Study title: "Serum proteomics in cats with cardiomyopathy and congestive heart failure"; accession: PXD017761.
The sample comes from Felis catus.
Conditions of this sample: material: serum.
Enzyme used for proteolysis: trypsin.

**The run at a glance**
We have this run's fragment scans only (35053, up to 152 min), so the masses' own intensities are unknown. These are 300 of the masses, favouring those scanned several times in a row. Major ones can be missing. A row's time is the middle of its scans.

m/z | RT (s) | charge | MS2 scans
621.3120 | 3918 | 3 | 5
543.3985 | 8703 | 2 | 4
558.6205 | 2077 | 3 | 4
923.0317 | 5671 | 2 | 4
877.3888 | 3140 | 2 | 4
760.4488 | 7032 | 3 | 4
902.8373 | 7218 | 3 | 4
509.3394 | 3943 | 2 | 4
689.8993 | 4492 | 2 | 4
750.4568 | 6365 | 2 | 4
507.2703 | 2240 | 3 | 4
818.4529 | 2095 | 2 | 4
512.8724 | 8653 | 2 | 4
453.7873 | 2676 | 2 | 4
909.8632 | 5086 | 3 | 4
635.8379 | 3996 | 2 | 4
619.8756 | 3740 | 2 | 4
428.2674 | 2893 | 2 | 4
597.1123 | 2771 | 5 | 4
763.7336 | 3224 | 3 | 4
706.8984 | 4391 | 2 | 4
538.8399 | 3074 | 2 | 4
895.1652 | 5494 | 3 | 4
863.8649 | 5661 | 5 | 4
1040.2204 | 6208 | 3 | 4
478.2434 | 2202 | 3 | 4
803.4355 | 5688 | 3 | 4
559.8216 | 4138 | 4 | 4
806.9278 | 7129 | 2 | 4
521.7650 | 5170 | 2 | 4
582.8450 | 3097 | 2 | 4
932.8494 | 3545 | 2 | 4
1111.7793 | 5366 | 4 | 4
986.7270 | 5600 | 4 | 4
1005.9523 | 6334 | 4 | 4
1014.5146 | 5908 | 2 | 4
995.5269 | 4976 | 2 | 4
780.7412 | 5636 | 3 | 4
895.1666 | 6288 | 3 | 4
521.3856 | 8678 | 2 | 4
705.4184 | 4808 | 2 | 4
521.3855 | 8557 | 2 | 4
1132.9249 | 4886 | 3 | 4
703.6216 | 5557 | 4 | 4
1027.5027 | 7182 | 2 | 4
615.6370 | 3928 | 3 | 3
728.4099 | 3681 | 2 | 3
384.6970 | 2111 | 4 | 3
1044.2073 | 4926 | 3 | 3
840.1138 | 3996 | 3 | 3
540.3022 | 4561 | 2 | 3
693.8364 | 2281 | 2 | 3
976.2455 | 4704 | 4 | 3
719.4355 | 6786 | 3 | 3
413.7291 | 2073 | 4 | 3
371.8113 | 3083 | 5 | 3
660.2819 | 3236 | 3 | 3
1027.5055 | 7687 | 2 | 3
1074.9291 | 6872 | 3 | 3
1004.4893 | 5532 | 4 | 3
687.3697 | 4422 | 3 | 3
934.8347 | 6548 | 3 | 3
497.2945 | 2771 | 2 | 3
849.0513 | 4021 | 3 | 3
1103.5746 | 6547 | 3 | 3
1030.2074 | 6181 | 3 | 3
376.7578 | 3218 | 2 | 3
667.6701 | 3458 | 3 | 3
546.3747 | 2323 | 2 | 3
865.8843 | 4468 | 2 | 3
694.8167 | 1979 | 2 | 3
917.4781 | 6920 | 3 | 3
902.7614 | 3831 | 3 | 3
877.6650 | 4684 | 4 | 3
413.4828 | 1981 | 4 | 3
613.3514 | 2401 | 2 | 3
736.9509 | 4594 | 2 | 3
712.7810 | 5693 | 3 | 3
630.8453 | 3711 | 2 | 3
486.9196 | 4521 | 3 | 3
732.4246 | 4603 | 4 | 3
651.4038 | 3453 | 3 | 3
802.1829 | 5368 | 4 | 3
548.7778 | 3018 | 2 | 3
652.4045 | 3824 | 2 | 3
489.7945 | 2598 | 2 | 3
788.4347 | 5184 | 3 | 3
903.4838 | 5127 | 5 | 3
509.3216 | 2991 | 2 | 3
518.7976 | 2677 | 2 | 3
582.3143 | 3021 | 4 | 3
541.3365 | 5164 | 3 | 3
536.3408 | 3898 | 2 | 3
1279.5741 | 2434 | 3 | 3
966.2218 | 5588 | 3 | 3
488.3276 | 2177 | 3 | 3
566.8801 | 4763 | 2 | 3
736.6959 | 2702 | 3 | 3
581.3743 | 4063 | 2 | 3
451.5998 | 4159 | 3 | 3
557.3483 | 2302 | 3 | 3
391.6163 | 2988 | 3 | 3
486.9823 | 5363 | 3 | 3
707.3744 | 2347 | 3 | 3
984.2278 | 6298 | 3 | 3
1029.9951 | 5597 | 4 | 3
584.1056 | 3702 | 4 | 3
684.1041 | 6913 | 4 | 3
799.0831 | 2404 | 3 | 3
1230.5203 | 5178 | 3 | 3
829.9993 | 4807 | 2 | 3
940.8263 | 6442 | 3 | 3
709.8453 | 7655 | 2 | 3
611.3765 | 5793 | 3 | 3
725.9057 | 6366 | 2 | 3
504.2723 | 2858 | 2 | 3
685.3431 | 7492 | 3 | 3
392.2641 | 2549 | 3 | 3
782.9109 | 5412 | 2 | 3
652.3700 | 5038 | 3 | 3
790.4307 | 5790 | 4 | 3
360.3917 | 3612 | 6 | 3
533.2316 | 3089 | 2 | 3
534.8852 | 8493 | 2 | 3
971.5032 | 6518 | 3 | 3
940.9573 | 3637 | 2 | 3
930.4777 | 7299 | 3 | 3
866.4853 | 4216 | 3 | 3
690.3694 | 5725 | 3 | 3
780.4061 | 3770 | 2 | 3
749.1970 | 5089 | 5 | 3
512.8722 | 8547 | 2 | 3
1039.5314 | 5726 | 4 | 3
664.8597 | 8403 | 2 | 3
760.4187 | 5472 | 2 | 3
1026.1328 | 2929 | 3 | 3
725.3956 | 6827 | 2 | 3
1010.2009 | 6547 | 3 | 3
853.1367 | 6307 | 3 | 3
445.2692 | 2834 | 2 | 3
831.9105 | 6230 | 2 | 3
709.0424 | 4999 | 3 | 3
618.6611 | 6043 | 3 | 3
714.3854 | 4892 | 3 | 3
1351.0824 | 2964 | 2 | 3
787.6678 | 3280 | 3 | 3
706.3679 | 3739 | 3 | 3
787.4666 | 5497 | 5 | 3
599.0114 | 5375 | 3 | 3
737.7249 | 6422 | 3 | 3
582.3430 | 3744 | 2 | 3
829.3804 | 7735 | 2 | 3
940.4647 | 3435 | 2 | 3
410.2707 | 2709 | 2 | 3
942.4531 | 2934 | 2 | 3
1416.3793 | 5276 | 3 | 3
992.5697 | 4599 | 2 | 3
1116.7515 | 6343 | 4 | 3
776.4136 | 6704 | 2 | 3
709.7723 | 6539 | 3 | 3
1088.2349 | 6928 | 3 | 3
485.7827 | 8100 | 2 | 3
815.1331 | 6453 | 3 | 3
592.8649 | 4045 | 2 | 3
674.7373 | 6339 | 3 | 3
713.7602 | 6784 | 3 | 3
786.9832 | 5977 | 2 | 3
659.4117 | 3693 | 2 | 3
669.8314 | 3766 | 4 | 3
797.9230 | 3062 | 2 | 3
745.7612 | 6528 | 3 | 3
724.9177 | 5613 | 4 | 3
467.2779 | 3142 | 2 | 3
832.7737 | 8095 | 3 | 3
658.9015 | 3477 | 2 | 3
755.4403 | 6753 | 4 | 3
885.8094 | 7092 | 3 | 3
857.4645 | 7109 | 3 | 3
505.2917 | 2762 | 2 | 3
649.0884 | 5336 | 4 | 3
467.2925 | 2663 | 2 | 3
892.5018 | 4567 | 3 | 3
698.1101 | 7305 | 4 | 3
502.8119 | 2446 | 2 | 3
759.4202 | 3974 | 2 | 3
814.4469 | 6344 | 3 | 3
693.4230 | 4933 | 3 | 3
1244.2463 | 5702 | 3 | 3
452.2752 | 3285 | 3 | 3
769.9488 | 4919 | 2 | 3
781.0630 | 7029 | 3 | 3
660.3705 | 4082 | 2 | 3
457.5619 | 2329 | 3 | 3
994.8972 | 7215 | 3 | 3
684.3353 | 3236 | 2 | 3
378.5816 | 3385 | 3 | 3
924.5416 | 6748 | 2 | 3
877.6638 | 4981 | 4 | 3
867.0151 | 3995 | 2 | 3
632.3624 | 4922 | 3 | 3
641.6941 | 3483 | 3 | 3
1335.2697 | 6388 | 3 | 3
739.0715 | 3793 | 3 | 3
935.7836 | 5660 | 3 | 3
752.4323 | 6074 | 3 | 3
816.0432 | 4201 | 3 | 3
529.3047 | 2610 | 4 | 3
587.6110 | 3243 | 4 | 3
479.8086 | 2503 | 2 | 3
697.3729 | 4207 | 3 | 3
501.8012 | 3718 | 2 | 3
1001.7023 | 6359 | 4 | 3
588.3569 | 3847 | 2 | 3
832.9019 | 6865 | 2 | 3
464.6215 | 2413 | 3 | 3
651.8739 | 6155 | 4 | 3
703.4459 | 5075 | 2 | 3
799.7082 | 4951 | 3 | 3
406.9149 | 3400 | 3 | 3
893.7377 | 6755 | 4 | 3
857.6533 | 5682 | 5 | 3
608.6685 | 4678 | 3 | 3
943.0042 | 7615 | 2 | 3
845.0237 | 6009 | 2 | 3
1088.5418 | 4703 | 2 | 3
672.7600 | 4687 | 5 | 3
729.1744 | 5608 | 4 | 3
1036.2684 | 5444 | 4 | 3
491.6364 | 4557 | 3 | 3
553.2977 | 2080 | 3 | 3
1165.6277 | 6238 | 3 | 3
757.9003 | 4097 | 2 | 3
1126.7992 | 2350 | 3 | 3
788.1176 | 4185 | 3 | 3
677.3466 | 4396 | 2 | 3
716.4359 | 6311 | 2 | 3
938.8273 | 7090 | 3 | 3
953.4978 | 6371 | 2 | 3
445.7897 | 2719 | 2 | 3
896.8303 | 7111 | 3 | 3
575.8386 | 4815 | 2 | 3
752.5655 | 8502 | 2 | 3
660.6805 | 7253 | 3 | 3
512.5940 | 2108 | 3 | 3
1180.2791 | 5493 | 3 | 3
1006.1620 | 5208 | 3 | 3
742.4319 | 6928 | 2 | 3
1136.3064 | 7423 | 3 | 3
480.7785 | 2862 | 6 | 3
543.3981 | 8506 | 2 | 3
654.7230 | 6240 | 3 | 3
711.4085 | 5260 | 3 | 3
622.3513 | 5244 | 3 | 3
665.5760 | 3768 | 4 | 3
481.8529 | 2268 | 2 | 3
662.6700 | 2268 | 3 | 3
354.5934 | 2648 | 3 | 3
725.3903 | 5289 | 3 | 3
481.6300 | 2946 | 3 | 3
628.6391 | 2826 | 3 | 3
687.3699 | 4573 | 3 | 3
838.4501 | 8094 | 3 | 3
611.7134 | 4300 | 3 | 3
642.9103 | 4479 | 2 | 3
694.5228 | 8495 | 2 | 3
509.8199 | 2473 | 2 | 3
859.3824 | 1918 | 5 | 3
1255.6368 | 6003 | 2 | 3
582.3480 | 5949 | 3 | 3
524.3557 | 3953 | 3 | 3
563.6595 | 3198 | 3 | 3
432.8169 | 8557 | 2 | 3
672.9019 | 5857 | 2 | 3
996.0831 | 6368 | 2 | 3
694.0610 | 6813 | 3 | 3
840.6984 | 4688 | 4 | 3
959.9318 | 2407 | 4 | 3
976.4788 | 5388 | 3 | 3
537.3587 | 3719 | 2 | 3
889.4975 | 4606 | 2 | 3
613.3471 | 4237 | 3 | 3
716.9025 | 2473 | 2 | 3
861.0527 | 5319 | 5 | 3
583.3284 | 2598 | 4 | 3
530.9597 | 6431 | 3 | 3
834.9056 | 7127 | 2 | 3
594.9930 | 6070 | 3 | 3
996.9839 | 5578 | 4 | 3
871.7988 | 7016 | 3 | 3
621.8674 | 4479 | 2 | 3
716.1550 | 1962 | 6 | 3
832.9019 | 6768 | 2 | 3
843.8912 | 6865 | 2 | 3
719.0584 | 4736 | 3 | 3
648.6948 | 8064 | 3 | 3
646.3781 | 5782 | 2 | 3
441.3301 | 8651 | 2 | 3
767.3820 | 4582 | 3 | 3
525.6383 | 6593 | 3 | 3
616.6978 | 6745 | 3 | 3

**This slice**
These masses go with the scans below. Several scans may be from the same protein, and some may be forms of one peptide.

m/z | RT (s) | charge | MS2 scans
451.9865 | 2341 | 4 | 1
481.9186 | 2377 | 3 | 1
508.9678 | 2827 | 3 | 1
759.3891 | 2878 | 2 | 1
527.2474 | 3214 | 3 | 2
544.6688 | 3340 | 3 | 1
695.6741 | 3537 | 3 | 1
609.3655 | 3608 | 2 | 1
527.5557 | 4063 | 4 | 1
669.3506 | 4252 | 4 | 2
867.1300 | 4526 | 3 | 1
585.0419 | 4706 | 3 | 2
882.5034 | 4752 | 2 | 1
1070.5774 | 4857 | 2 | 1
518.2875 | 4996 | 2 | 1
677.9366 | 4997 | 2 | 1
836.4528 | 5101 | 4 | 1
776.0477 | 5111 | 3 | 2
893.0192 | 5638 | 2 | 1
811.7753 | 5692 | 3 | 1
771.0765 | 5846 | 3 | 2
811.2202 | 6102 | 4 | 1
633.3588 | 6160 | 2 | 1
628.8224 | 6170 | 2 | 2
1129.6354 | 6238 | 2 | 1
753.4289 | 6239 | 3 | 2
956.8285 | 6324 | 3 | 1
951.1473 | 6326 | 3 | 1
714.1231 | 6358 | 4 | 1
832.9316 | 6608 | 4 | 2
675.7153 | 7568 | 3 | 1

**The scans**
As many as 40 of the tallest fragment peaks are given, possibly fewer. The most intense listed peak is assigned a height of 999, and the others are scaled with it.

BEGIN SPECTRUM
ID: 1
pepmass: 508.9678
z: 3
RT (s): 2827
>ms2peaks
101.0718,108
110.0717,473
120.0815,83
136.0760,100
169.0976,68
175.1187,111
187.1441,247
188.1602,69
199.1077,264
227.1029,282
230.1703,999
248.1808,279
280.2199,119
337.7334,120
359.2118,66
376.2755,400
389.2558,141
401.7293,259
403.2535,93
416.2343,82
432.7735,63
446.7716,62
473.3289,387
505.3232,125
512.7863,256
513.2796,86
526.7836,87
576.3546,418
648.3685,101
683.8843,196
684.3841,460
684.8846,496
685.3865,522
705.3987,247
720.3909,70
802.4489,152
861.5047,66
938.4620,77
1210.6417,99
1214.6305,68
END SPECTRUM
Marked peaks:
ion	m/z
y1 +K(+229.16)	376.28
y2 +P	473.33
y4 +SC(+57.02)	720.39
y6 +SM	938.46
b2++ +(+229.16)-K(+229.16)S	337.73
b3++ +M	403.25
b4++ +S	446.77
b5++ +C(+57.02)	526.78
whole tag	230.17
ID: (+229.16)-K(+229.16)SMSC(+57.02)PK(+229.16)
Assignment confidence: confident, 99%
Protein: C4a anaphylatoxin (A0ABI7YU38)

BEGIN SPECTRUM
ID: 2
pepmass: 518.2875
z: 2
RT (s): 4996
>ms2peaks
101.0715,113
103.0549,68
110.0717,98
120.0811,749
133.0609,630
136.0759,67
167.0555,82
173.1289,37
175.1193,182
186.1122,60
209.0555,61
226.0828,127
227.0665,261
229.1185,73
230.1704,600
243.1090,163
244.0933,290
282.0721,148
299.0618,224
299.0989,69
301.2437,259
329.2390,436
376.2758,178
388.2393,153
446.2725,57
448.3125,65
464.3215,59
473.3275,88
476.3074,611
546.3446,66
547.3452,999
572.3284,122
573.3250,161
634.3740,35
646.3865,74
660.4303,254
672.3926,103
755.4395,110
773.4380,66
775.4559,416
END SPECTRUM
Marked peaks:
ion	m/z
y1 +N	133.06
b1 +(+229.16)-V	329.24
b2 +F	476.31
b3 +A	547.35
b4 +L	660.43
b5 +D	775.46
y2-H2O	243.11
y2-NH3	244.09
a1	301.24
a2	448.31
int(LD)	229.12
imm. Q	101.07
imm. F	120.08
whole tag	230.17
ID: (+229.16)-VFALDQN
Assignment confidence: confident, 99%
Protein: C4a anaphylatoxin (A0ABI7YU38)

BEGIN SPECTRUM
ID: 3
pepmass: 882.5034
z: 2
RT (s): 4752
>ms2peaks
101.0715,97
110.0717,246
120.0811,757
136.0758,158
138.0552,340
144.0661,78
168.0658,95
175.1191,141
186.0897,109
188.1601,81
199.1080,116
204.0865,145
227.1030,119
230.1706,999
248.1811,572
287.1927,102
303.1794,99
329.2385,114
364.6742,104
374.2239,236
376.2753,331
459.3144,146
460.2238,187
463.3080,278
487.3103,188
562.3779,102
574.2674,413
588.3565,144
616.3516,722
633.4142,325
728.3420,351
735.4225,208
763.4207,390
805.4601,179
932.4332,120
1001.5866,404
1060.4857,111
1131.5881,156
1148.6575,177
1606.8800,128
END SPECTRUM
Marked peaks:
ion	m/z
y1 +K(+229.16)	376.28
y2 +S	463.31
y3 +V	562.38
y4 +A	633.41
y6 +GD	805.46
y8 +PV	1001.59
y9 +F	1148.66
b1 +(+229.16)-G	287.19
b2 +S	374.22
b3 +L	487.31
b4 +E	616.35
b5 +F	763.42
b9	1131.59
a3	459.31
a4	588.36
a5	735.42
imm. F	120.08
whole tag	230.17
ID: (+229.16)-GSLEFPVGDAVSK(+229.16)
Assignment confidence: confident, 99%
Protein: C4a anaphylatoxin (A0ABI7YU38)

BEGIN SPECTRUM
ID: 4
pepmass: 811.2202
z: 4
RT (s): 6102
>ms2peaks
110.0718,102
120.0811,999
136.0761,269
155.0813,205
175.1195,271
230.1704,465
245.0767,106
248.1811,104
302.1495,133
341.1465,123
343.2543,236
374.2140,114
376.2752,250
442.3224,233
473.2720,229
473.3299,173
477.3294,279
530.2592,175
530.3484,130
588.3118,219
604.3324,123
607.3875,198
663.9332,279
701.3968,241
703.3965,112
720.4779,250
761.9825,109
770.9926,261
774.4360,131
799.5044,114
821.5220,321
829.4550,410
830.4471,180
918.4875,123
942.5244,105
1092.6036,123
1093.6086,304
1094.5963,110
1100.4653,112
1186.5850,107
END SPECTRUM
Marked peaks:
ion	m/z
y1 +R	175.12
y3 +QA	374.21
y5 +DV	588.31
y6 +L	701.40
y7 +Q	829.46
y8 +I	942.52
y10 +DE	1186.59
b1 +(+229.16)-I	343.25
b2 +V	442.32
b5++ +PGK(+229.16)	477.33
b7++ +PY	607.39
b8++ +I	663.93
b9++ +L	720.48
b10++ +T	770.99
b11++ +T	821.52
b10-H2O++	761.98
int(PG)	155.08
int(DE)	245.08
int(PGF)	302.15
int(PGFLD)	530.26
imm. F	120.08
imm. Y	136.08
whole tag	230.17
ID: (+229.16)-IVPGK(+229.16)PYILTTPGFLDEIQLDVQAR
Assignment confidence: confident, 99%
Protein: C4a anaphylatoxin (A0ABI7YU38)

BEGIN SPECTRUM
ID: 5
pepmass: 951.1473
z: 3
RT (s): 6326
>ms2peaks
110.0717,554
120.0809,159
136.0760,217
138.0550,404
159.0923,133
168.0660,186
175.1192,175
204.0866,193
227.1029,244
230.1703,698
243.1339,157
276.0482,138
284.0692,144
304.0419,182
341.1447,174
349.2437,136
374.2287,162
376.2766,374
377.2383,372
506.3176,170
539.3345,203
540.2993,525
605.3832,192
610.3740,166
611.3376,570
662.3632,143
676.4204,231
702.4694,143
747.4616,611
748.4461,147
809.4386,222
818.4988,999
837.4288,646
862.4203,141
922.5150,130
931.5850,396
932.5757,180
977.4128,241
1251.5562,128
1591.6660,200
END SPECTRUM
Marked peaks:
ion	m/z
y1 +R	175.12
y5	662.36
b2 +(+229.16)-LY	506.32
b3 +V	605.38
b4 +A	676.42
b5 +A	747.46
b6 +A	818.50
b7 +I	931.59
int(PGGE)	341.14
imm. Y	136.08
imm. W	159.09
whole tag	230.17
ID: (+229.16)-LYVAAAIIESPGGEMEEAELTSWR
Assignment confidence: fairly confident, 90%
Protein: C4a anaphylatoxin (A0ABI7YU38)

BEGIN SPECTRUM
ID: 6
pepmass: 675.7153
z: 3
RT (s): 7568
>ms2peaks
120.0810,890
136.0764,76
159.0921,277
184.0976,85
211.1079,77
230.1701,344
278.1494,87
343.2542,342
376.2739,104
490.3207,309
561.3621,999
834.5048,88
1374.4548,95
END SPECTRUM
Marked peaks: no assignments
ID: no reliable match

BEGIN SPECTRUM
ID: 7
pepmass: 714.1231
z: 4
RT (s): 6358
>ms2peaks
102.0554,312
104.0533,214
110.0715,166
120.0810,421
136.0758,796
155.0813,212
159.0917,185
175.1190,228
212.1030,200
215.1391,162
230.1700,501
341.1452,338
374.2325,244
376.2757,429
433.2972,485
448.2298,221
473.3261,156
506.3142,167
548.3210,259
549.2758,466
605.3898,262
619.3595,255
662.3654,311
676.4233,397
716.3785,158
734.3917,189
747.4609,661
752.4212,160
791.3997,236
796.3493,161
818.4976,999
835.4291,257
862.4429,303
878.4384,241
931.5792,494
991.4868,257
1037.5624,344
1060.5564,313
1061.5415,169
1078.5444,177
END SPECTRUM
Marked peaks:
ion	m/z
y1 +R	175.12
y3 +SW	448.23
y4 +T	549.28
y5 +L	662.37
y6 +E	791.40
y7 +A	862.44
y8 +E	991.49
y14++	796.35
b2 +(+229.16)-LY	506.31
b3 +V	605.39
b4 +A	676.42
b5 +A	747.46
b6 +A	818.50
b7 +I	931.58
int(PG)	155.08
int(PGG)	212.10
int(LT)	215.14
int(PGGE)	341.15
imm. E	102.06
imm. M	104.05
imm. Y	136.08
imm. W	159.09
whole tag	230.17
ID: (+229.16)-LYVAAAIIESPGGEMEEAELTSWR at M+2
Assignment confidence: fairly confident, 90%
Protein: C4a anaphylatoxin (A0ABI7YU38)

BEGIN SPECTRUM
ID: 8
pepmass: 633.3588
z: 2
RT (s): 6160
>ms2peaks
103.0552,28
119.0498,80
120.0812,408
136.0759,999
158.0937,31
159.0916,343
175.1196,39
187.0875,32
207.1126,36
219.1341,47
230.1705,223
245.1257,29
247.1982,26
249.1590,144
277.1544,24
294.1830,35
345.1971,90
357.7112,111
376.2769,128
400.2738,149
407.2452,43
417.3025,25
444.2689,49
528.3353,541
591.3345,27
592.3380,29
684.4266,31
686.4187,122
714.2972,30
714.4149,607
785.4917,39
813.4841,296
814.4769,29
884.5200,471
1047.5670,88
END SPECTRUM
Marked peaks:
ion	m/z
y2 +IS	219.13
b2 +(+229.16)-GL	400.27
b3 +Q	528.34
b4 +W	714.41
b5 +V	813.48
b6 +A	884.52
a4	686.42
a5	785.49
int(YI-CO)	249.16
int(YI)	277.15
imm. Y	136.08
imm. W	159.09
whole tag	230.17
ID: (+229.16)-GLQWVAYIS
Assignment confidence: confident, 99%
Protein: IgH variable region (A0A291NH14)

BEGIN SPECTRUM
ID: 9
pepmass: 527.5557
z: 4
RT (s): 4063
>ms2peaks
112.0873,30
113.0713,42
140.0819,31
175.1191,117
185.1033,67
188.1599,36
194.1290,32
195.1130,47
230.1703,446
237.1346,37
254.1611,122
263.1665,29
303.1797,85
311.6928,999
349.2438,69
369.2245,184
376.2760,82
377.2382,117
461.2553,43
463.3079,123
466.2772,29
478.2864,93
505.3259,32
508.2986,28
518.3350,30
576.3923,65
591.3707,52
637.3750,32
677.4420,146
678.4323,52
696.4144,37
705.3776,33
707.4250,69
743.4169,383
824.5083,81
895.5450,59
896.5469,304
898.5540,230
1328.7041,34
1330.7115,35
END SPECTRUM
Marked peaks:
ion	m/z
y1 +R	175.12
y3 +PP	369.22
y4++ +R	263.17
y5++ +P	311.69
b3 +(+229.16)-SGS	461.26
b5 +PF	705.38
b10++	637.38
b12++ +PD	743.42
y2-H2O	254.16
y4-NH3	508.30
y5-NH3++	303.18
int(PP)	195.11
imm. R-NH3	112.09
whole tag	230.17
ID: (+229.16)-SGSPFLSIVRPDPRPPR
Assignment confidence: fairly confident, 90%
Protein: C4a anaphylatoxin (A0ABI7YU38)

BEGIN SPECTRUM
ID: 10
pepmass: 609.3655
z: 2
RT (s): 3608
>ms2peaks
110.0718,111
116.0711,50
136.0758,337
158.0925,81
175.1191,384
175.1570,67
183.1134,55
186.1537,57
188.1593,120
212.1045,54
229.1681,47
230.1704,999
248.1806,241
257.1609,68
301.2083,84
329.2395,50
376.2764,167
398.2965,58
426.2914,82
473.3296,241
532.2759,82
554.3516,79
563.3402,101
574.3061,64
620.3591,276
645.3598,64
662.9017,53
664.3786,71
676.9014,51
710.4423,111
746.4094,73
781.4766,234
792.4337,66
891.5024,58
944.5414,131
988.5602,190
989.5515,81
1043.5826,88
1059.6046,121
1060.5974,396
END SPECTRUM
Marked peaks:
ion	m/z
y1 +R	175.12
y6	664.38
y7 +Q	792.43
y8 +V	891.50
b2 +(+229.16)-PV	426.29
b3 +Q	554.35
b5 +GV	710.44
b6 +A	781.48
b7 +Y	944.54
y1-NH3	158.09
y2-NH3	257.16
a2	398.30
imm. Y	136.08
whole tag	230.17
ID: (+229.16)-PVQGVAYVR
Assignment confidence: confident, 99%
Protein: C4a anaphylatoxin (A0ABI7YU38)

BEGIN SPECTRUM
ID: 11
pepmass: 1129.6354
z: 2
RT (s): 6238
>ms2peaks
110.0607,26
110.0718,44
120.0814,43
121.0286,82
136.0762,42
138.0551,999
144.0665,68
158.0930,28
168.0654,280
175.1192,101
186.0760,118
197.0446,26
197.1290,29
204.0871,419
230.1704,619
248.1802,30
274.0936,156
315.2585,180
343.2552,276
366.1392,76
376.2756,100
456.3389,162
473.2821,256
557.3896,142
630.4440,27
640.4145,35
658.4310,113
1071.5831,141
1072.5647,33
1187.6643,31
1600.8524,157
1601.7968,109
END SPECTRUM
Marked peaks:
ion	m/z
y1 +R	175.12
y4 +VQA	473.28
y9	1071.58
y14	1600.85
b1 +(+229.16)-I	343.26
b2 +L	456.34
b3 +T	557.39
b4 +T	658.43
b9	1187.66
y1-NH3	158.09
b4-H2O	640.41
a1	315.26
a4	630.44
imm. F	120.08
whole tag	230.17
ID: (+229.16)-ILTTPGFLDEIQLDVQAR
Assignment confidence: fairly confident, 90%
Protein: C4a anaphylatoxin (A0ABI7YU38)

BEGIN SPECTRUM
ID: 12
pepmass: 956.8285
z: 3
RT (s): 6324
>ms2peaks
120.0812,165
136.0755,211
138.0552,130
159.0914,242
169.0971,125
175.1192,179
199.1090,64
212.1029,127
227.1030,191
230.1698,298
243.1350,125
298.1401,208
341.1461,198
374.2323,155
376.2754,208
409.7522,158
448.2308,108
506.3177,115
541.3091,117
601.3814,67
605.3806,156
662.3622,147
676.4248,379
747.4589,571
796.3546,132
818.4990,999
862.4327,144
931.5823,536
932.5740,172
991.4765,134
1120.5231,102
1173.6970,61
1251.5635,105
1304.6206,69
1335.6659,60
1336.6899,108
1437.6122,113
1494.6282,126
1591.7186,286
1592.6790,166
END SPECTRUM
Marked peaks:
ion	m/z
y1 +R	175.12
y3 +SW	448.23
y5 +LT	662.36
y7 +AE	862.43
y8 +E	991.48
y9 +E	1120.52
y10 +M	1251.56
y12 +GE	1437.61
y13 +G	1494.63
b2 +(+229.16)-LY	506.32
b3 +V	605.38
b4 +A	676.42
b5 +A	747.46
b6 +A	818.50
b7 +I	931.58
b9 +IE	1173.70
int(IE)	243.14
imm. Y	136.08
imm. W	159.09
whole tag	230.17
ID: (+229.16)-LYVAAAIIESP(+15.99)GGEMEEAELTSWR at M+1
Assignment confidence: fairly confident, 90%
Protein: C4a anaphylatoxin (A0ABI7YU38)

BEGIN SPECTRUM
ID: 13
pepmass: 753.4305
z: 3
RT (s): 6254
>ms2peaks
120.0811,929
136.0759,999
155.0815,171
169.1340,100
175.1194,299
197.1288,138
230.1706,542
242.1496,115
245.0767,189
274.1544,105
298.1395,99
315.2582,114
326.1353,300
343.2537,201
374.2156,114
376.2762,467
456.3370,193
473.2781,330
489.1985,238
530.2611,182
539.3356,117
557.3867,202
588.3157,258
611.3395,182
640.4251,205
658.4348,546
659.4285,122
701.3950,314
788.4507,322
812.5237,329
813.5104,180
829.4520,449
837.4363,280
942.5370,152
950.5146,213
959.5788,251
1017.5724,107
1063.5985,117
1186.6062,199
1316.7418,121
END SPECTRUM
The same neutral mass as scan 11, at another charge and at about the same time. Recurring here: scan 11's b1, b2, b3, b4 and y1.
Marked peaks:
ion	m/z
y1 +R	175.12
y3 +QA	374.22
y5 +DV	588.32
y6 +L	701.40
y7 +Q	829.45
y8 +I	942.54
y10 +DE	1186.61
b1 +(+229.16)-I	343.25
b2 +L	456.34
b3 +T	557.39
b4 +T	658.43
b7 +PGF	959.58
b10 +LDE	1316.74
b4-H2O	640.43
a1	315.26
int(PG)	155.08
int(IQ)	242.15
int(DE)	245.08
int(PGFLD)	530.26
imm. F	120.08
whole tag	230.17
ID: (+229.16)-ILTTPGFLDEIQLDVQAR
Assignment confidence: fairly confident, 90%
Protein: C4a anaphylatoxin (A0ABI7YU38)

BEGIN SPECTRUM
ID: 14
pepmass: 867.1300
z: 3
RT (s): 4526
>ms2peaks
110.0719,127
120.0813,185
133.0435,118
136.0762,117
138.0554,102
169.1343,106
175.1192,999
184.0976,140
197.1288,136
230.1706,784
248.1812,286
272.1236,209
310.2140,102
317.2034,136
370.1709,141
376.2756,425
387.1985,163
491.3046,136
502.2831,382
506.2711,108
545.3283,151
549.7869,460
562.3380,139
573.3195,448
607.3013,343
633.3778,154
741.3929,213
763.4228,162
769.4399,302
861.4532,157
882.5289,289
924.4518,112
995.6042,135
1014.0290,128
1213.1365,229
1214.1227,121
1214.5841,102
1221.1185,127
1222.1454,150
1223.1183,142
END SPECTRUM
Marked peaks:
ion	m/z
y1 +R	175.12
y3 +PD	387.20
y7	741.39
y9++ +NR	506.27
y10++ +S	549.79
y11++ +D	607.30
y18++	1014.03
b1 +(+229.16)-S	317.20
b3 +GQ	502.28
b4 +A	573.32
b6 +PV	769.44
b7 +L	882.53
b8 +I	995.60
b21++	1213.14
y3-NH3	370.17
a4	545.33
parent-NH3+++	861.45
int(PV-CO)	169.13
int(PV)	197.13
int(PVL)	310.21
imm. Y	136.08
whole tag	230.17
ID: (+229.16)-SGQAPVLIIYDDSNRPSGIPDR
Assignment confidence: confident, 99%
Protein: Ig-like domain-containing protein (A0ABI7ZW30)

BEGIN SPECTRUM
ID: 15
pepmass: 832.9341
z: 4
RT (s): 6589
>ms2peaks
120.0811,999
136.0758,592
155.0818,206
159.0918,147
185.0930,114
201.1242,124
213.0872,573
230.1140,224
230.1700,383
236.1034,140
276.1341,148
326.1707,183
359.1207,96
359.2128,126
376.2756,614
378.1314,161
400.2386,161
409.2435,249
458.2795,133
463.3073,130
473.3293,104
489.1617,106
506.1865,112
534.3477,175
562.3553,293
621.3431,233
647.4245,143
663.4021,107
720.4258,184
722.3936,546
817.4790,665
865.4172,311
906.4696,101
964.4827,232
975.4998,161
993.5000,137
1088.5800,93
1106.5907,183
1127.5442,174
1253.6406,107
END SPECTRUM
Marked peaks:
ion	m/z
y1 +K(+229.16)	376.28
y2 +W	562.36
y3 +T	663.40
y4 +G	720.43
y5 +P	817.48
y5++	409.24
b1 +(+229.16)-E	359.21
b2 +V	458.28
b3 +Y	621.34
b4 +T	722.39
b6 +PS	906.47
b7 +S	993.50
b8 +L	1106.59
b9 +F	1253.64
y5-H2O++	400.24
b7-H2O	975.50
b8-H2O	1088.58
int(PG)	155.08
int(PS)	185.09
int(SL)	201.12
int(PD)	213.09
int(FQ)	276.13
int(IPD)	326.17
int(QDD)	359.12
int(DDF)	378.13
int(FQDD)	506.19
imm. F	120.08
imm. Y	136.08
imm. W	159.09
whole tag	230.17
ID: (+229.16)-EVYTPSSLFQDDFVIPDISEPGTWK(+229.16)
Assignment confidence: confident, 99%
Protein: C4a anaphylatoxin (A0ABI7YU38)

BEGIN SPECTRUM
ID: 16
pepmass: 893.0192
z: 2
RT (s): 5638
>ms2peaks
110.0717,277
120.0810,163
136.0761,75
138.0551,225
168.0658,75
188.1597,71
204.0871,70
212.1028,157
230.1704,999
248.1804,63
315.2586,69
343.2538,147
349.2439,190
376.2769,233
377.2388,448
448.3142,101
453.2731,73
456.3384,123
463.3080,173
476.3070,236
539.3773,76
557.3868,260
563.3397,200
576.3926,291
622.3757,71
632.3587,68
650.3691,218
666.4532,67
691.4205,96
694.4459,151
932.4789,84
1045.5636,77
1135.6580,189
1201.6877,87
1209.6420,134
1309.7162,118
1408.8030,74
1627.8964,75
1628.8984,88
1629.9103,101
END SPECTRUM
Marked peaks:
ion	m/z
y1 +K(+229.16)	376.28
y2 +S	463.31
y3 +L	576.39
y4 +D	691.42
y8	1135.66
y10 +SS	1309.72
y11 +V	1408.80
b1 +(+229.16)-F	377.24
b2 +V	476.31
b3 +S	563.34
b4 +S	650.37
b9	1209.64
b4-H2O	632.36
a1	349.24
a2	448.31
a4	622.38
imm. F	120.08
whole tag	230.17
ID: (+229.16)-FVSSPFSLDLSK(+229.16)
Assignment confidence: confident, 99%
Protein: C4a anaphylatoxin (A0ABI7YU38)

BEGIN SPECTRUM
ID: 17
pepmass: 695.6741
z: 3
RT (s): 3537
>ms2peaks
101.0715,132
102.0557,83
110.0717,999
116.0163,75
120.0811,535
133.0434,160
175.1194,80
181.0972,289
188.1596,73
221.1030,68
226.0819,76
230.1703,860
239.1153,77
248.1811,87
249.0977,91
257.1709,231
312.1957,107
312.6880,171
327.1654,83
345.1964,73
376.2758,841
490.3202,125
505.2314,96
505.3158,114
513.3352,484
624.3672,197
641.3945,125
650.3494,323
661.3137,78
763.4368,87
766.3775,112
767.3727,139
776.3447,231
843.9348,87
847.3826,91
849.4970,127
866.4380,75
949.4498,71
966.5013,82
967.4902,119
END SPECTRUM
Marked peaks:
ion	m/z
y1 +K(+229.16)	376.28
y2 +N	490.32
y3 +C(+57.02)	650.35
y4 +I	763.44
b1 +(+229.16)-D	345.20
b2 +C(+57.02)	505.23
b4 +VG	661.31
b5 +D	776.34
b6 +A	847.38
imm. Q	101.07
imm. E	102.06
imm. C(cam)	133.04
whole tag	230.17
ID: (+229.16)-DC(+57.02)VGDATENQIC(+57.02)NK(+229.16) at M+3
Assignment confidence: fairly confident, 90%
Lower-ranked matches: (+229.16)-DC(+57.02)VGDATEN(+0.98)QIC(+57.02)NK(+229.16) at M+2 (doubtful, 5%)
Protein: Thrombospondin 1 (THBS1, A0ABI7YQD1)

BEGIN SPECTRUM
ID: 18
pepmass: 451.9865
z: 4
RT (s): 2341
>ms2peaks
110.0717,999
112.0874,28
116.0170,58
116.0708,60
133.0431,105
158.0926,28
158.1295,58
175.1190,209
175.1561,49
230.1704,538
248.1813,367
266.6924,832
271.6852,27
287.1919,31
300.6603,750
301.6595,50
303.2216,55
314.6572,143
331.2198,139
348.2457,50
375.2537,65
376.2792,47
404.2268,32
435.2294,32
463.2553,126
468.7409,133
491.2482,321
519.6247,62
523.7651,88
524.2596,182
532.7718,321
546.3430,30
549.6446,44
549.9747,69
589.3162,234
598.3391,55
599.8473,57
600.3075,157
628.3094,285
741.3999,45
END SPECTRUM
Marked peaks:
ion	m/z
y1 +R	175.12
y2++ +K(+229.16)	266.69
y4++ +C(+57.02)D	404.23
y5++ +E	468.74
y6++ +Q	532.77
y7++ +I	589.32
b1 +(+229.16)-T	331.22
b2 +C(+57.02)	491.25
b3 +H	628.31
b3++	314.66
b4 +I	741.40
b5++ +Q	435.23
y1-NH3	158.09
y6-H2O++	523.77
y6-NH3++	524.26
a1	303.22
a2	463.26
a3	600.31
imm. H	110.07
imm. R-NH3	112.09
imm. C(cam)	133.04
whole tag	230.17
ID: (+229.16)-TC(+57.02)HIQEC(+57.02)DK(+229.16)R
Assignment confidence: confident, 99%
Protein: Thrombospondin 1 (THBS1, A0ABI7YQD1)

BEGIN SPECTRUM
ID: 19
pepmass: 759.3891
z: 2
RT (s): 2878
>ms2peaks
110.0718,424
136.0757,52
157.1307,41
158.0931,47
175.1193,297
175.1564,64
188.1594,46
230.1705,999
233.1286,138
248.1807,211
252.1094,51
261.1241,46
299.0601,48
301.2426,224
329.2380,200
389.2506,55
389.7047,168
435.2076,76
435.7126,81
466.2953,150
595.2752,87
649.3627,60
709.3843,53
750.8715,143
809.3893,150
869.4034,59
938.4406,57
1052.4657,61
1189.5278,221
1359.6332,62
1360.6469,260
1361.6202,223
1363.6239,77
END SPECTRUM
Marked peaks:
ion	m/z
y1 +R	175.12
y3 +IT	389.25
y5 +PY	649.36
y6 +C(+57.02)	809.39
y7 +E	938.44
y8 +N	1052.47
y9 +H	1189.53
y9++	595.28
b1 +(+229.16)-V	329.24
b2 +H	466.30
b4 +NE	709.38
b5 +C(+57.02)	869.40
b5++	435.21
y1-NH3	158.09
a1	301.24
parent-NH3++	750.87
int(PY-CO)	233.13
int(HN)	252.11
int(PY)	261.12
imm. H	110.07
imm. Y	136.08
whole tag	230.17
b5++ isotope	435.71
ID: (+229.16)-VHNEC(+57.02)PYITR
Assignment confidence: confident, 99%
Protein: Peptidase M14 domain-containing protein (ERLIN1, A0ABI7YMI5)

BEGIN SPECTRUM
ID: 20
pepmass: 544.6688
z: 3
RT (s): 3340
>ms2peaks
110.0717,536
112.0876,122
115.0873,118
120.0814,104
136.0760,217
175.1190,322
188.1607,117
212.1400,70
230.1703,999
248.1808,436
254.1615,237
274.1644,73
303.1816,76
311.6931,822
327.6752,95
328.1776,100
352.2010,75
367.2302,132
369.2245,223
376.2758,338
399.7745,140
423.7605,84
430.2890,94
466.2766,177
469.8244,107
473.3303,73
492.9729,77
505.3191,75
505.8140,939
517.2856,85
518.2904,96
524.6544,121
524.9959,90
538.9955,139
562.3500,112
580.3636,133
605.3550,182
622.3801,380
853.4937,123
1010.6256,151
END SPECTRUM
Compared with scan 9, the neutral mass is about 475.21 Da lighter. Recurring here: that scan's y1, y3 and y5++. Shifted by that mass, divided by the ion's charge: that scan's b10++ to 399.77 (b5++ here), b12++ to 505.81 (b7++ here).
Marked peaks:
ion	m/z
y1 +R	175.12
y3 +PP	369.22
y5 +PR	622.38
y5++	311.69
b2 +(+229.16)-LS	430.29
b5++ +IVR	399.77
b7 +PD	1010.63
b7++	505.81
y2-H2O	254.16
y3-NH3	352.20
y5-NH3	605.36
y5-NH3++	303.18
parent-NH3+++	539.00
imm. R-NH3	112.09
whole tag	230.17
ID: (+229.16)-LSIVRPDPRPPR
Assignment confidence: leaning, 80%
Protein: C4a anaphylatoxin (A0ABI7YU38), if the peptide is right

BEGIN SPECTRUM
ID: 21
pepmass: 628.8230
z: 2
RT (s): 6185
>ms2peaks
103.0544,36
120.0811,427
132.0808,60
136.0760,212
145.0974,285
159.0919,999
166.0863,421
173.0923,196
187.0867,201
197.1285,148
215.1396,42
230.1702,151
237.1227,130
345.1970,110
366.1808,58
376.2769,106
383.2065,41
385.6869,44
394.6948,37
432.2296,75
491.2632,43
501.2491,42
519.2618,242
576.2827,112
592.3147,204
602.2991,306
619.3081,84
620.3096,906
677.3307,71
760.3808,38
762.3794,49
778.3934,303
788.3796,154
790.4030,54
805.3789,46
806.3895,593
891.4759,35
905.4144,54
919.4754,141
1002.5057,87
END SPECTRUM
Marked peaks:
ion	m/z
y1 +F	166.09
y2 +A	237.12
b1 +(+229.16)-D	345.20
b2 +S	432.23
b3 +S	519.26
b4 +T	620.31
b5 +W	806.39
b6 +L	919.48
b3-H2O	501.25
b4-H2O	602.30
b5-H2O	788.38
b7-H2O	1002.51
a3	491.26
a4	592.31
a5	778.39
a6	891.48
int(TA-CO)	145.10
int(TA)	173.09
int(LT-H2O)	197.13
int(LT)	215.14
imm. F	120.08
imm. W	159.09
whole tag	230.17
ID: (+229.16)-DSSTWLTAF
Assignment confidence: confident, 99%
Protein: C4a anaphylatoxin (A0ABI7YU38)

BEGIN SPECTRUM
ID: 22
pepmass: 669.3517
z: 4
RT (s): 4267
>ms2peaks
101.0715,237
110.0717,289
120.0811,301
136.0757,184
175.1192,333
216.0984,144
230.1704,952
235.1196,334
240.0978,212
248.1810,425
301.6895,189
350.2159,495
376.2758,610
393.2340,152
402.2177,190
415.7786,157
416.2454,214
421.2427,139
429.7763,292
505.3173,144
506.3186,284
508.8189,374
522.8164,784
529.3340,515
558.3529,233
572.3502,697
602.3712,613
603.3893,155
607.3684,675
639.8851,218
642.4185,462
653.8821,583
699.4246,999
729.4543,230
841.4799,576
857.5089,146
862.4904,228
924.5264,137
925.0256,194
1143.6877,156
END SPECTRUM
Marked peaks:
ion	m/z
y1 +R	175.12
y5	607.37
y7 +PH	841.48
y7++	421.24
b1 +(+229.16)-W	416.25
b2 +L	529.33
b3 +L	642.42
b4 +S	729.45
b5 +Q	857.51
y3-H2O	393.23
imm. Q	101.07
imm. H	110.07
imm. F	120.08
whole tag	230.17
ID: (+229.16)-WLLSQQQADGSFQDPHPVVHR
Assignment confidence: fairly confident, 90%
Protein: C4a anaphylatoxin (A0ABI7YU38)

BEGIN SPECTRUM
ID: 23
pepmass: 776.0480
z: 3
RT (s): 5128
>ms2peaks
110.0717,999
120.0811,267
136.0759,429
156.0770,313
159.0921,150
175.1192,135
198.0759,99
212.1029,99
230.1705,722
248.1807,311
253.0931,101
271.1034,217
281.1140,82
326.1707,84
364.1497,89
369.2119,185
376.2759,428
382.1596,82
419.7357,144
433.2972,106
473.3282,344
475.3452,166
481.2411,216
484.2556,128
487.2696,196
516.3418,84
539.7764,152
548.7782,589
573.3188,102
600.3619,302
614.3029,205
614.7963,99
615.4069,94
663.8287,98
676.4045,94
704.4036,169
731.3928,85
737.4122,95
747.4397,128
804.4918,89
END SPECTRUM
Marked peaks:
ion	m/z
y1 +H	156.08
y2 +D	271.10
y4 +PL	481.24
b3 +(+229.16)-EGA	487.27
b4 +I	600.36
b5 +H	737.41
b5++	369.21
b6++ +T	419.74
b7++ +E	484.26
b8++ +E	548.78
b9++ +M	614.30
b10++ +V	663.83
y2-H2O	253.09
b8-H2O++	539.78
int(NP)	212.10
int(PLD)	326.17
imm. H	110.07
imm. Y	136.08
whole tag	230.17
ID: (+229.16)-EGAIHTEEMVYELNPLDH
Assignment confidence: confident, 99%
Protein: C4a anaphylatoxin (A0ABI7YU38)

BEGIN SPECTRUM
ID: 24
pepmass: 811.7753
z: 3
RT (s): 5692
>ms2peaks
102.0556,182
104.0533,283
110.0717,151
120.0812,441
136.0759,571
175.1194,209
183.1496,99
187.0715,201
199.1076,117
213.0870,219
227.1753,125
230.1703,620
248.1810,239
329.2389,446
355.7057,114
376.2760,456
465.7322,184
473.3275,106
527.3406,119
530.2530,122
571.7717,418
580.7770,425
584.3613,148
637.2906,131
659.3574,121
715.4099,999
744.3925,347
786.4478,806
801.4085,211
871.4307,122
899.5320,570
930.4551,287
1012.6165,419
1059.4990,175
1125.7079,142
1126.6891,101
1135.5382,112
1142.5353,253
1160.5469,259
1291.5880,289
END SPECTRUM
Marked peaks:
ion	m/z
y1 +R	175.12
y7	715.41
y8 +A	786.45
y9 +L	899.53
y10 +L	1012.62
y11 +I	1125.71
b1 +(+229.16)-V	329.24
b3 +PT	527.34
b4 +G	584.36
b5 +C(+57.02)	744.39
b6 +G	801.41
b7 +E	930.46
b8 +Q(+0.98)	1059.50
b9 +T	1160.55
b9-H2O	1142.54
int(GE)	187.07
int(PT)	199.11
int(IL)	227.18
imm. E	102.06
imm. M	104.05
whole tag	230.17
ID: (+229.16)-VPTGC(+57.02)GEQ(+0.98)TM(+15.99)ILLAPTLAASR at M+1
Assignment confidence: fairly confident, 90%
Protein: C4a anaphylatoxin (A0ABI7YU38)

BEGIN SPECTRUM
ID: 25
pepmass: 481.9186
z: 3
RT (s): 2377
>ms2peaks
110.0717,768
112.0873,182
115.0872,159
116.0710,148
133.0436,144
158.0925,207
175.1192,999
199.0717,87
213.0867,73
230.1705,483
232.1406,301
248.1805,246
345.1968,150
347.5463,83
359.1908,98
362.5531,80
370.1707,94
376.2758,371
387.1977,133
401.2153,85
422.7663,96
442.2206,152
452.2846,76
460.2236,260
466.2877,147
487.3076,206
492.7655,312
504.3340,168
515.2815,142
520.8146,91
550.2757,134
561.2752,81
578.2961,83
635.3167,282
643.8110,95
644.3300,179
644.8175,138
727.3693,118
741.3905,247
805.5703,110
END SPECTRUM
Marked peaks:
ion	m/z
y1 +R	175.12
y3 +PD	387.20
y7	727.37
y10++ +SER	550.28
b1 +(+229.16)-D	345.20
b3 +SE	561.28
b4++ +R	359.19
b10++	635.32
y1-NH3	158.09
y3-NH3	370.17
b6-H2O++	442.22
imm. R-NH3	112.09
whole tag	230.17
ID: (+229.16)-DSERPSGVPDR
Assignment confidence: leaning, 75%

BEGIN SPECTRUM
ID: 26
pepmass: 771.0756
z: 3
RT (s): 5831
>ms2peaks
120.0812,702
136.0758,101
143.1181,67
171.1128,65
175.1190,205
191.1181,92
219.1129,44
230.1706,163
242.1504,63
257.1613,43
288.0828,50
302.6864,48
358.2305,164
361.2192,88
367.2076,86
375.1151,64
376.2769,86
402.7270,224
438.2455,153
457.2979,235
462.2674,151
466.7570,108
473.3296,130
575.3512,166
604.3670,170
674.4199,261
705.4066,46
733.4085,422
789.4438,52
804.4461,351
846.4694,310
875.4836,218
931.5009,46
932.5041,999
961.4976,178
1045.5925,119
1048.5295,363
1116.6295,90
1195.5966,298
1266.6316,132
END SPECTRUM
Marked peaks:
ion	m/z
y1 +R	175.12
y3 +SV	361.22
y4 +T	462.27
y5 +L	575.35
y6 +V	674.42
y7 +D	789.44
y8 +G	846.47
y9 +D	961.50
y10 +S	1048.53
y11 +F	1195.60
y12 +A	1266.63
b1 +(+229.16)-Q	358.23
b2 +V	457.30
b3 +F	604.37
b4 +E	733.41
b5 +A	804.45
b6 +A	875.48
b7 +G	932.50
b8 +L	1045.59
b9 +A	1116.63
y2-NH3	257.16
int(GL-CO)	143.12
int(GL)	171.11
int(AF-CO)	191.12
int(AF)	219.11
int(AGL)	242.15
int(DGD)	288.08
int(SDGD)	375.12
imm. F	120.08
whole tag	230.17
ID: (+229.16)-QVFEAAGLAFSDGDVLTSVR
Assignment confidence: confident, 99%
Protein: C4a anaphylatoxin (A0ABI7YU38)

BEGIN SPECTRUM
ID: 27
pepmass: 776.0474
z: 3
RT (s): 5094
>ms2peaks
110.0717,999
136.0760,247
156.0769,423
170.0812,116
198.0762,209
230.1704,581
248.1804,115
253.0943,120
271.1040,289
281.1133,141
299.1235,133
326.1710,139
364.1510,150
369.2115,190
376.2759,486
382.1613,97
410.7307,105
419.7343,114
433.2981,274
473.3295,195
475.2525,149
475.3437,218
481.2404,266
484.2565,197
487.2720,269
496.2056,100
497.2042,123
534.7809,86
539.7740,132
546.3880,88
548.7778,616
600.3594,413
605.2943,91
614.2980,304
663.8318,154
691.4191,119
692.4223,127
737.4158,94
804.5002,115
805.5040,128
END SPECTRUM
The same precursor as scan 23. Recurring here: scan 23's b6++, b7++, b8++, b9++, b10++, y1, y2 and y4.
Marked peaks:
ion	m/z
y1 +H	156.08
y2 +D	271.10
y4 +PL	481.24
b3 +(+229.16)-EGA	487.27
b4 +I	600.36
b5 +H	737.42
b5++	369.21
b6++ +T	419.73
b7++ +E	484.26
b8++ +E	548.78
b9++ +M	614.30
b10++ +V	663.83
y2-H2O	253.09
b6-H2O++	410.73
b7-H2O++	475.25
b8-H2O++	539.77
b9-H2O++	605.29
int(PLD)	326.17
imm. H	110.07
imm. Y	136.08
whole tag	230.17
ID: (+229.16)-EGAIHTEEMVYELNPLDH
Assignment confidence: confident, 99%
Protein: C4a anaphylatoxin (A0ABI7YU38)

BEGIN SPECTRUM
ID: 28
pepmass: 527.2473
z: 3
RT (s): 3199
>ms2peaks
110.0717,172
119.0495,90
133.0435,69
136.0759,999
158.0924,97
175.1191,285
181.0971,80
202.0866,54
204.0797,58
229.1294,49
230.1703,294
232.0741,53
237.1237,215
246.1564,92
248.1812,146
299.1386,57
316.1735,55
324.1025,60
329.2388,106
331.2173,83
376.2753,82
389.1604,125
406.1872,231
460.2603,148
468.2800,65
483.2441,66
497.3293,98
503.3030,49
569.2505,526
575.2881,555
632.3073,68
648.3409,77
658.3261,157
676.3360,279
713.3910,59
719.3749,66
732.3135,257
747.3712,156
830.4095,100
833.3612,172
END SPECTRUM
Marked peaks:
ion	m/z
y1 +R	175.12
y2 +A	246.16
y3 +C(+57.02)	406.19
y4 +Y	569.25
y5 +Y	732.31
y6 +T	833.36
b1 +(+229.16)-T	331.22
b2 +E	460.26
b3 +D	575.29
b4 +T	676.34
b5 +A	747.37
y1-NH3	158.09
y2-NH3	229.13
y3-NH3	389.16
b4-H2O	658.33
b6-H2O	830.41
a4	648.34
a5	719.37
int(C(+57.02)A-CO)	204.08
int(C(+57.02)A)	232.07
int(YC(+57.02))	324.10
imm. C(cam)	133.04
imm. Y	136.08
whole tag	230.17
ID: (+229.16)-TEDTATYYC(+57.02)AR
Assignment confidence: confident, 99%
Protein: IgH variable region (A0A291NH14)

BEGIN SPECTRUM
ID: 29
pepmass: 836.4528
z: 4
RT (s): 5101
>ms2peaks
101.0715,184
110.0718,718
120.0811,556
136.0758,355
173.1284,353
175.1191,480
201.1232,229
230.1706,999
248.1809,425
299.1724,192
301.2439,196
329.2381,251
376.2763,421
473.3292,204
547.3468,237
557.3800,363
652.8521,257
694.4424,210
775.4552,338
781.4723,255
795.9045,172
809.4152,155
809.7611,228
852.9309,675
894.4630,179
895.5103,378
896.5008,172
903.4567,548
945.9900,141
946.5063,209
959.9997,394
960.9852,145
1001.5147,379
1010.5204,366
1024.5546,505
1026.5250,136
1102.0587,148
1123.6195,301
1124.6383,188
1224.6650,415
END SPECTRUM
Against scan 2, the neutral mass is about 2307.22 Da heavier. Recurring here: that scan's b1, b3 and b5.
Marked peaks:
ion	m/z
y1 +R	175.12
y5	557.38
y6 +H	694.44
y7 +S	781.47
y8 +N	895.51
y8+++	299.17
y9 +E	1024.55
y10 +V	1123.62
y11 +T	1224.67
b1 +(+229.16)-V	329.24
b3 +FA	547.35
b5 +LD	775.46
b9++	652.85
b13++	852.93
b14++ +T	903.46
b15++ +L	960.00
b16++ +T	1010.52
b16-H2O++	1001.51
b18-NH3++	1102.06
a1	301.24
int(TV-CO)	173.13
int(TV)	201.12
imm. Q	101.07
imm. H	110.07
imm. F	120.08
whole tag	230.17
ID: (+229.16)-VFALDQNMRPSTDTLTVTVENSHGLLVR
Assignment confidence: confident, 99%
Protein: C4a anaphylatoxin (A0ABI7YU38)

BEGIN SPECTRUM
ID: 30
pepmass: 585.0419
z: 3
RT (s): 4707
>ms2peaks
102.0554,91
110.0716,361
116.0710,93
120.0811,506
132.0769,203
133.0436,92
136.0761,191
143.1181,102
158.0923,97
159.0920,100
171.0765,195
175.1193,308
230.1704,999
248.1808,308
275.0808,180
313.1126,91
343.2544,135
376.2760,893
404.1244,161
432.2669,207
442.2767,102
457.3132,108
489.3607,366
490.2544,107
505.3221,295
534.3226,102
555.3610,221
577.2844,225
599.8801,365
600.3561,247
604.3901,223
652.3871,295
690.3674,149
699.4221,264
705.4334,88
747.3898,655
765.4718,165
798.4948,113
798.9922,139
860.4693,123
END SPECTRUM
Marked peaks:
ion	m/z
y1 +R	175.12
y4 +PGL	442.28
y5 +L	555.36
b1 +(+229.16)-L	343.25
b4++ +K(+229.16)VN	457.31
b7++ +VAD	599.88
y1-NH3	158.09
whole tag	230.17
ID: (+229.16)-LK(+229.16)VNVADLPGLR
Assignment confidence: fairly confident, 90%
Protein: C4a anaphylatoxin (A0ABI7YU38)

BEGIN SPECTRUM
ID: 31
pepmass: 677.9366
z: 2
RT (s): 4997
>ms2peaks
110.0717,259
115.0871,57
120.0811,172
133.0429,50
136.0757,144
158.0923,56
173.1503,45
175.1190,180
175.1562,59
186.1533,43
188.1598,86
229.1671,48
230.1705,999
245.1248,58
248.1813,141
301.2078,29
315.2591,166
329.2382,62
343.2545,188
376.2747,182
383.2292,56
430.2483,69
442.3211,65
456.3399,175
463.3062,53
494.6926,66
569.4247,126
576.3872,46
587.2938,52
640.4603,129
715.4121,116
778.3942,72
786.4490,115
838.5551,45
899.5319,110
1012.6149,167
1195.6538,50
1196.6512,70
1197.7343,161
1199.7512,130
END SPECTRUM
Marked peaks:
ion	m/z
y1 +R	175.12
y7	715.41
y8 +A	786.45
y9 +L	899.53
y10 +L	1012.61
b1 +(+229.16)-I	343.25
b2 +L	456.34
b3 +L	569.42
b4 +A	640.46
b6 +PT	838.56
y1-NH3	158.09
y2-NH3	245.12
a1	315.26
int(LAPT)	383.23
whole tag	230.17
ID: (+229.16)-ILLAPTLAASR
Assignment confidence: confident, 99%
Protein: C4a anaphylatoxin (A0ABI7YU38)

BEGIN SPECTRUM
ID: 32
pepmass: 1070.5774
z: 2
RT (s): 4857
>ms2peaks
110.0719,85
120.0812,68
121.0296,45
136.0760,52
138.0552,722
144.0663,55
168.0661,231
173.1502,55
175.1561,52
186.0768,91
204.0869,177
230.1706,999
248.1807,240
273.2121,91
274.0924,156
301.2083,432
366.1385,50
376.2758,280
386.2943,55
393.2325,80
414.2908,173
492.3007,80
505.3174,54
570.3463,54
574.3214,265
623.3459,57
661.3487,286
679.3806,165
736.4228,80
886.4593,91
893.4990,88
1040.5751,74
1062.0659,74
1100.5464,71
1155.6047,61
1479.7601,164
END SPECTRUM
Marked peaks:
ion	m/z
y1 +K(+229.16)	376.28
y2 +E	505.32
y4 +SS	679.38
y6 +TL	893.50
y7 +F	1040.58
y8 +D	1155.60
y11 +PQV	1479.76
b1 +(+229.16)-A	301.21
b2 +L	414.29
b3 +C(+57.02)	574.32
b4 +S	661.35
b6 +PQ	886.46
b8 +VD	1100.55
a1	273.21
a2	386.29
parent-NH3++	1062.07
imm. F	120.08
whole tag	230.17
ID: (+229.16)-ALC(+57.02)SPQVDFTLSSEK(+229.16)
Assignment confidence: confident, 99%
Protein: C4a anaphylatoxin (A0ABI7YU38)

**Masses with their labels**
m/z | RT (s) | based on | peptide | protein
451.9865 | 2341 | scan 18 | (+229.16)-TC(+57.02)HIQEC(+57.02)DK(+229.16)R | THBS1
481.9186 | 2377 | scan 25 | (+229.16)-DSERPSGVPDR (uncertain) | -
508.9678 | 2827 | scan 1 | (+229.16)-K(+229.16)SMSC(+57.02)PK(+229.16) | C4a anaphylatoxin (A0ABI7YU38)
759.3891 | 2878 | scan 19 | (+229.16)-VHNEC(+57.02)PYITR | ERLIN1
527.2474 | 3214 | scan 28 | (+229.16)-TEDTATYYC(+57.02)AR | IgH variable region (A0A291NH14)
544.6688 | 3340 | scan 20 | (+229.16)-LSIVRPDPRPPR (uncertain) | C4a anaphylatoxin (A0ABI7YU38), if the peptide is right
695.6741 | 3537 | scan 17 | (+229.16)-DC(+57.02)VGDATENQIC(+57.02)NK(+229.16) at M+3 | THBS1
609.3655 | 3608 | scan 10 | (+229.16)-PVQGVAYVR | C4a anaphylatoxin (A0ABI7YU38)
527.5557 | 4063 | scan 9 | (+229.16)-SGSPFLSIVRPDPRPPR | C4a anaphylatoxin (A0ABI7YU38)
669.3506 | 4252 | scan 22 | (+229.16)-WLLSQQQADGSFQDPHPVVHR | C4a anaphylatoxin (A0ABI7YU38)
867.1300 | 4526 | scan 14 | (+229.16)-SGQAPVLIIYDDSNRPSGIPDR | Ig-like domain-containing protein (A0ABI7ZW30)
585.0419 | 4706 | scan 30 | (+229.16)-LK(+229.16)VNVADLPGLR | C4a anaphylatoxin (A0ABI7YU38)
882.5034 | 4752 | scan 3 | (+229.16)-GSLEFPVGDAVSK(+229.16) | C4a anaphylatoxin (A0ABI7YU38)
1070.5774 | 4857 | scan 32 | (+229.16)-ALC(+57.02)SPQVDFTLSSEK(+229.16) | C4a anaphylatoxin (A0ABI7YU38)
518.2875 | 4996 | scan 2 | (+229.16)-VFALDQN | C4a anaphylatoxin (A0ABI7YU38)
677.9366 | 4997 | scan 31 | (+229.16)-ILLAPTLAASR | C4a anaphylatoxin (A0ABI7YU38)
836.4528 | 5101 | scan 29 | (+229.16)-VFALDQNMRPSTDTLTVTVENSHGLLVR | C4a anaphylatoxin (A0ABI7YU38)
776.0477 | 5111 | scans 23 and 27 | (+229.16)-EGAIHTEEMVYELNPLDH | C4a anaphylatoxin (A0ABI7YU38)
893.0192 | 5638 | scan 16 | (+229.16)-FVSSPFSLDLSK(+229.16) | C4a anaphylatoxin (A0ABI7YU38)
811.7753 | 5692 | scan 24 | (+229.16)-VPTGC(+57.02)GEQ(+0.98)TM(+15.99)ILLAPTLAASR at M+1 | C4a anaphylatoxin (A0ABI7YU38)
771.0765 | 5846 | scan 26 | (+229.16)-QVFEAAGLAFSDGDVLTSVR | C4a anaphylatoxin (A0ABI7YU38)
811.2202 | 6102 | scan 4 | (+229.16)-IVPGK(+229.16)PYILTTPGFLDEIQLDVQAR | C4a anaphylatoxin (A0ABI7YU38)
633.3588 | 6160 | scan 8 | (+229.16)-GLQWVAYIS | IgH variable region (A0A291NH14)
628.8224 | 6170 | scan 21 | (+229.16)-DSSTWLTAF | C4a anaphylatoxin (A0ABI7YU38)
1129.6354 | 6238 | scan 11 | (+229.16)-ILTTPGFLDEIQLDVQAR | C4a anaphylatoxin (A0ABI7YU38)
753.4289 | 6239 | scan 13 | (+229.16)-ILTTPGFLDEIQLDVQAR | C4a anaphylatoxin (A0ABI7YU38)
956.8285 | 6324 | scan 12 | (+229.16)-LYVAAAIIESP(+15.99)GGEMEEAELTSWR at M+1 | C4a anaphylatoxin (A0ABI7YU38)
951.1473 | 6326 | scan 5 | (+229.16)-LYVAAAIIESPGGEMEEAELTSWR | C4a anaphylatoxin (A0ABI7YU38)
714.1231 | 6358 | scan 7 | (+229.16)-LYVAAAIIESPGGEMEEAELTSWR at M+2 | C4a anaphylatoxin (A0ABI7YU38)
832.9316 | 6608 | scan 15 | (+229.16)-EVYTPSSLFQDDFVIPDISEPGTWK(+229.16) | C4a anaphylatoxin (A0ABI7YU38)
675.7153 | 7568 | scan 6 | not assigned | -

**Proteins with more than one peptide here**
- Scans 1, 2, 3, 4, 5, 7, 9, 10, 11, 12, 13, 15, 16, 21, 22, 23, 24, 26, 27, 29, 30, 31 and 32: 19 peptides of C4a anaphylatoxin (A0ABI7YU38). These scans cover residues 171-185, 265-292, 295-319, 350-374, 380-388, 431-478, 571-587, 749-775, 1021-1033, 1040-1057, 1110-1130, 1177-1185 and 1210-1230 of its 1848 residues. Scan 20 may belong here too.
- Scans 8 and 28: 2 peptides of IgH variable region (A0A291NH14). These scans cover residues 63-71 and 106-116 of its 167 residues.
- Scans 17 and 18: 2 peptides of Thrombospondin 1 (THBS1, A0ABI7YQD1). These scans cover residues 422-431 and 530-543 of its 1170 residues.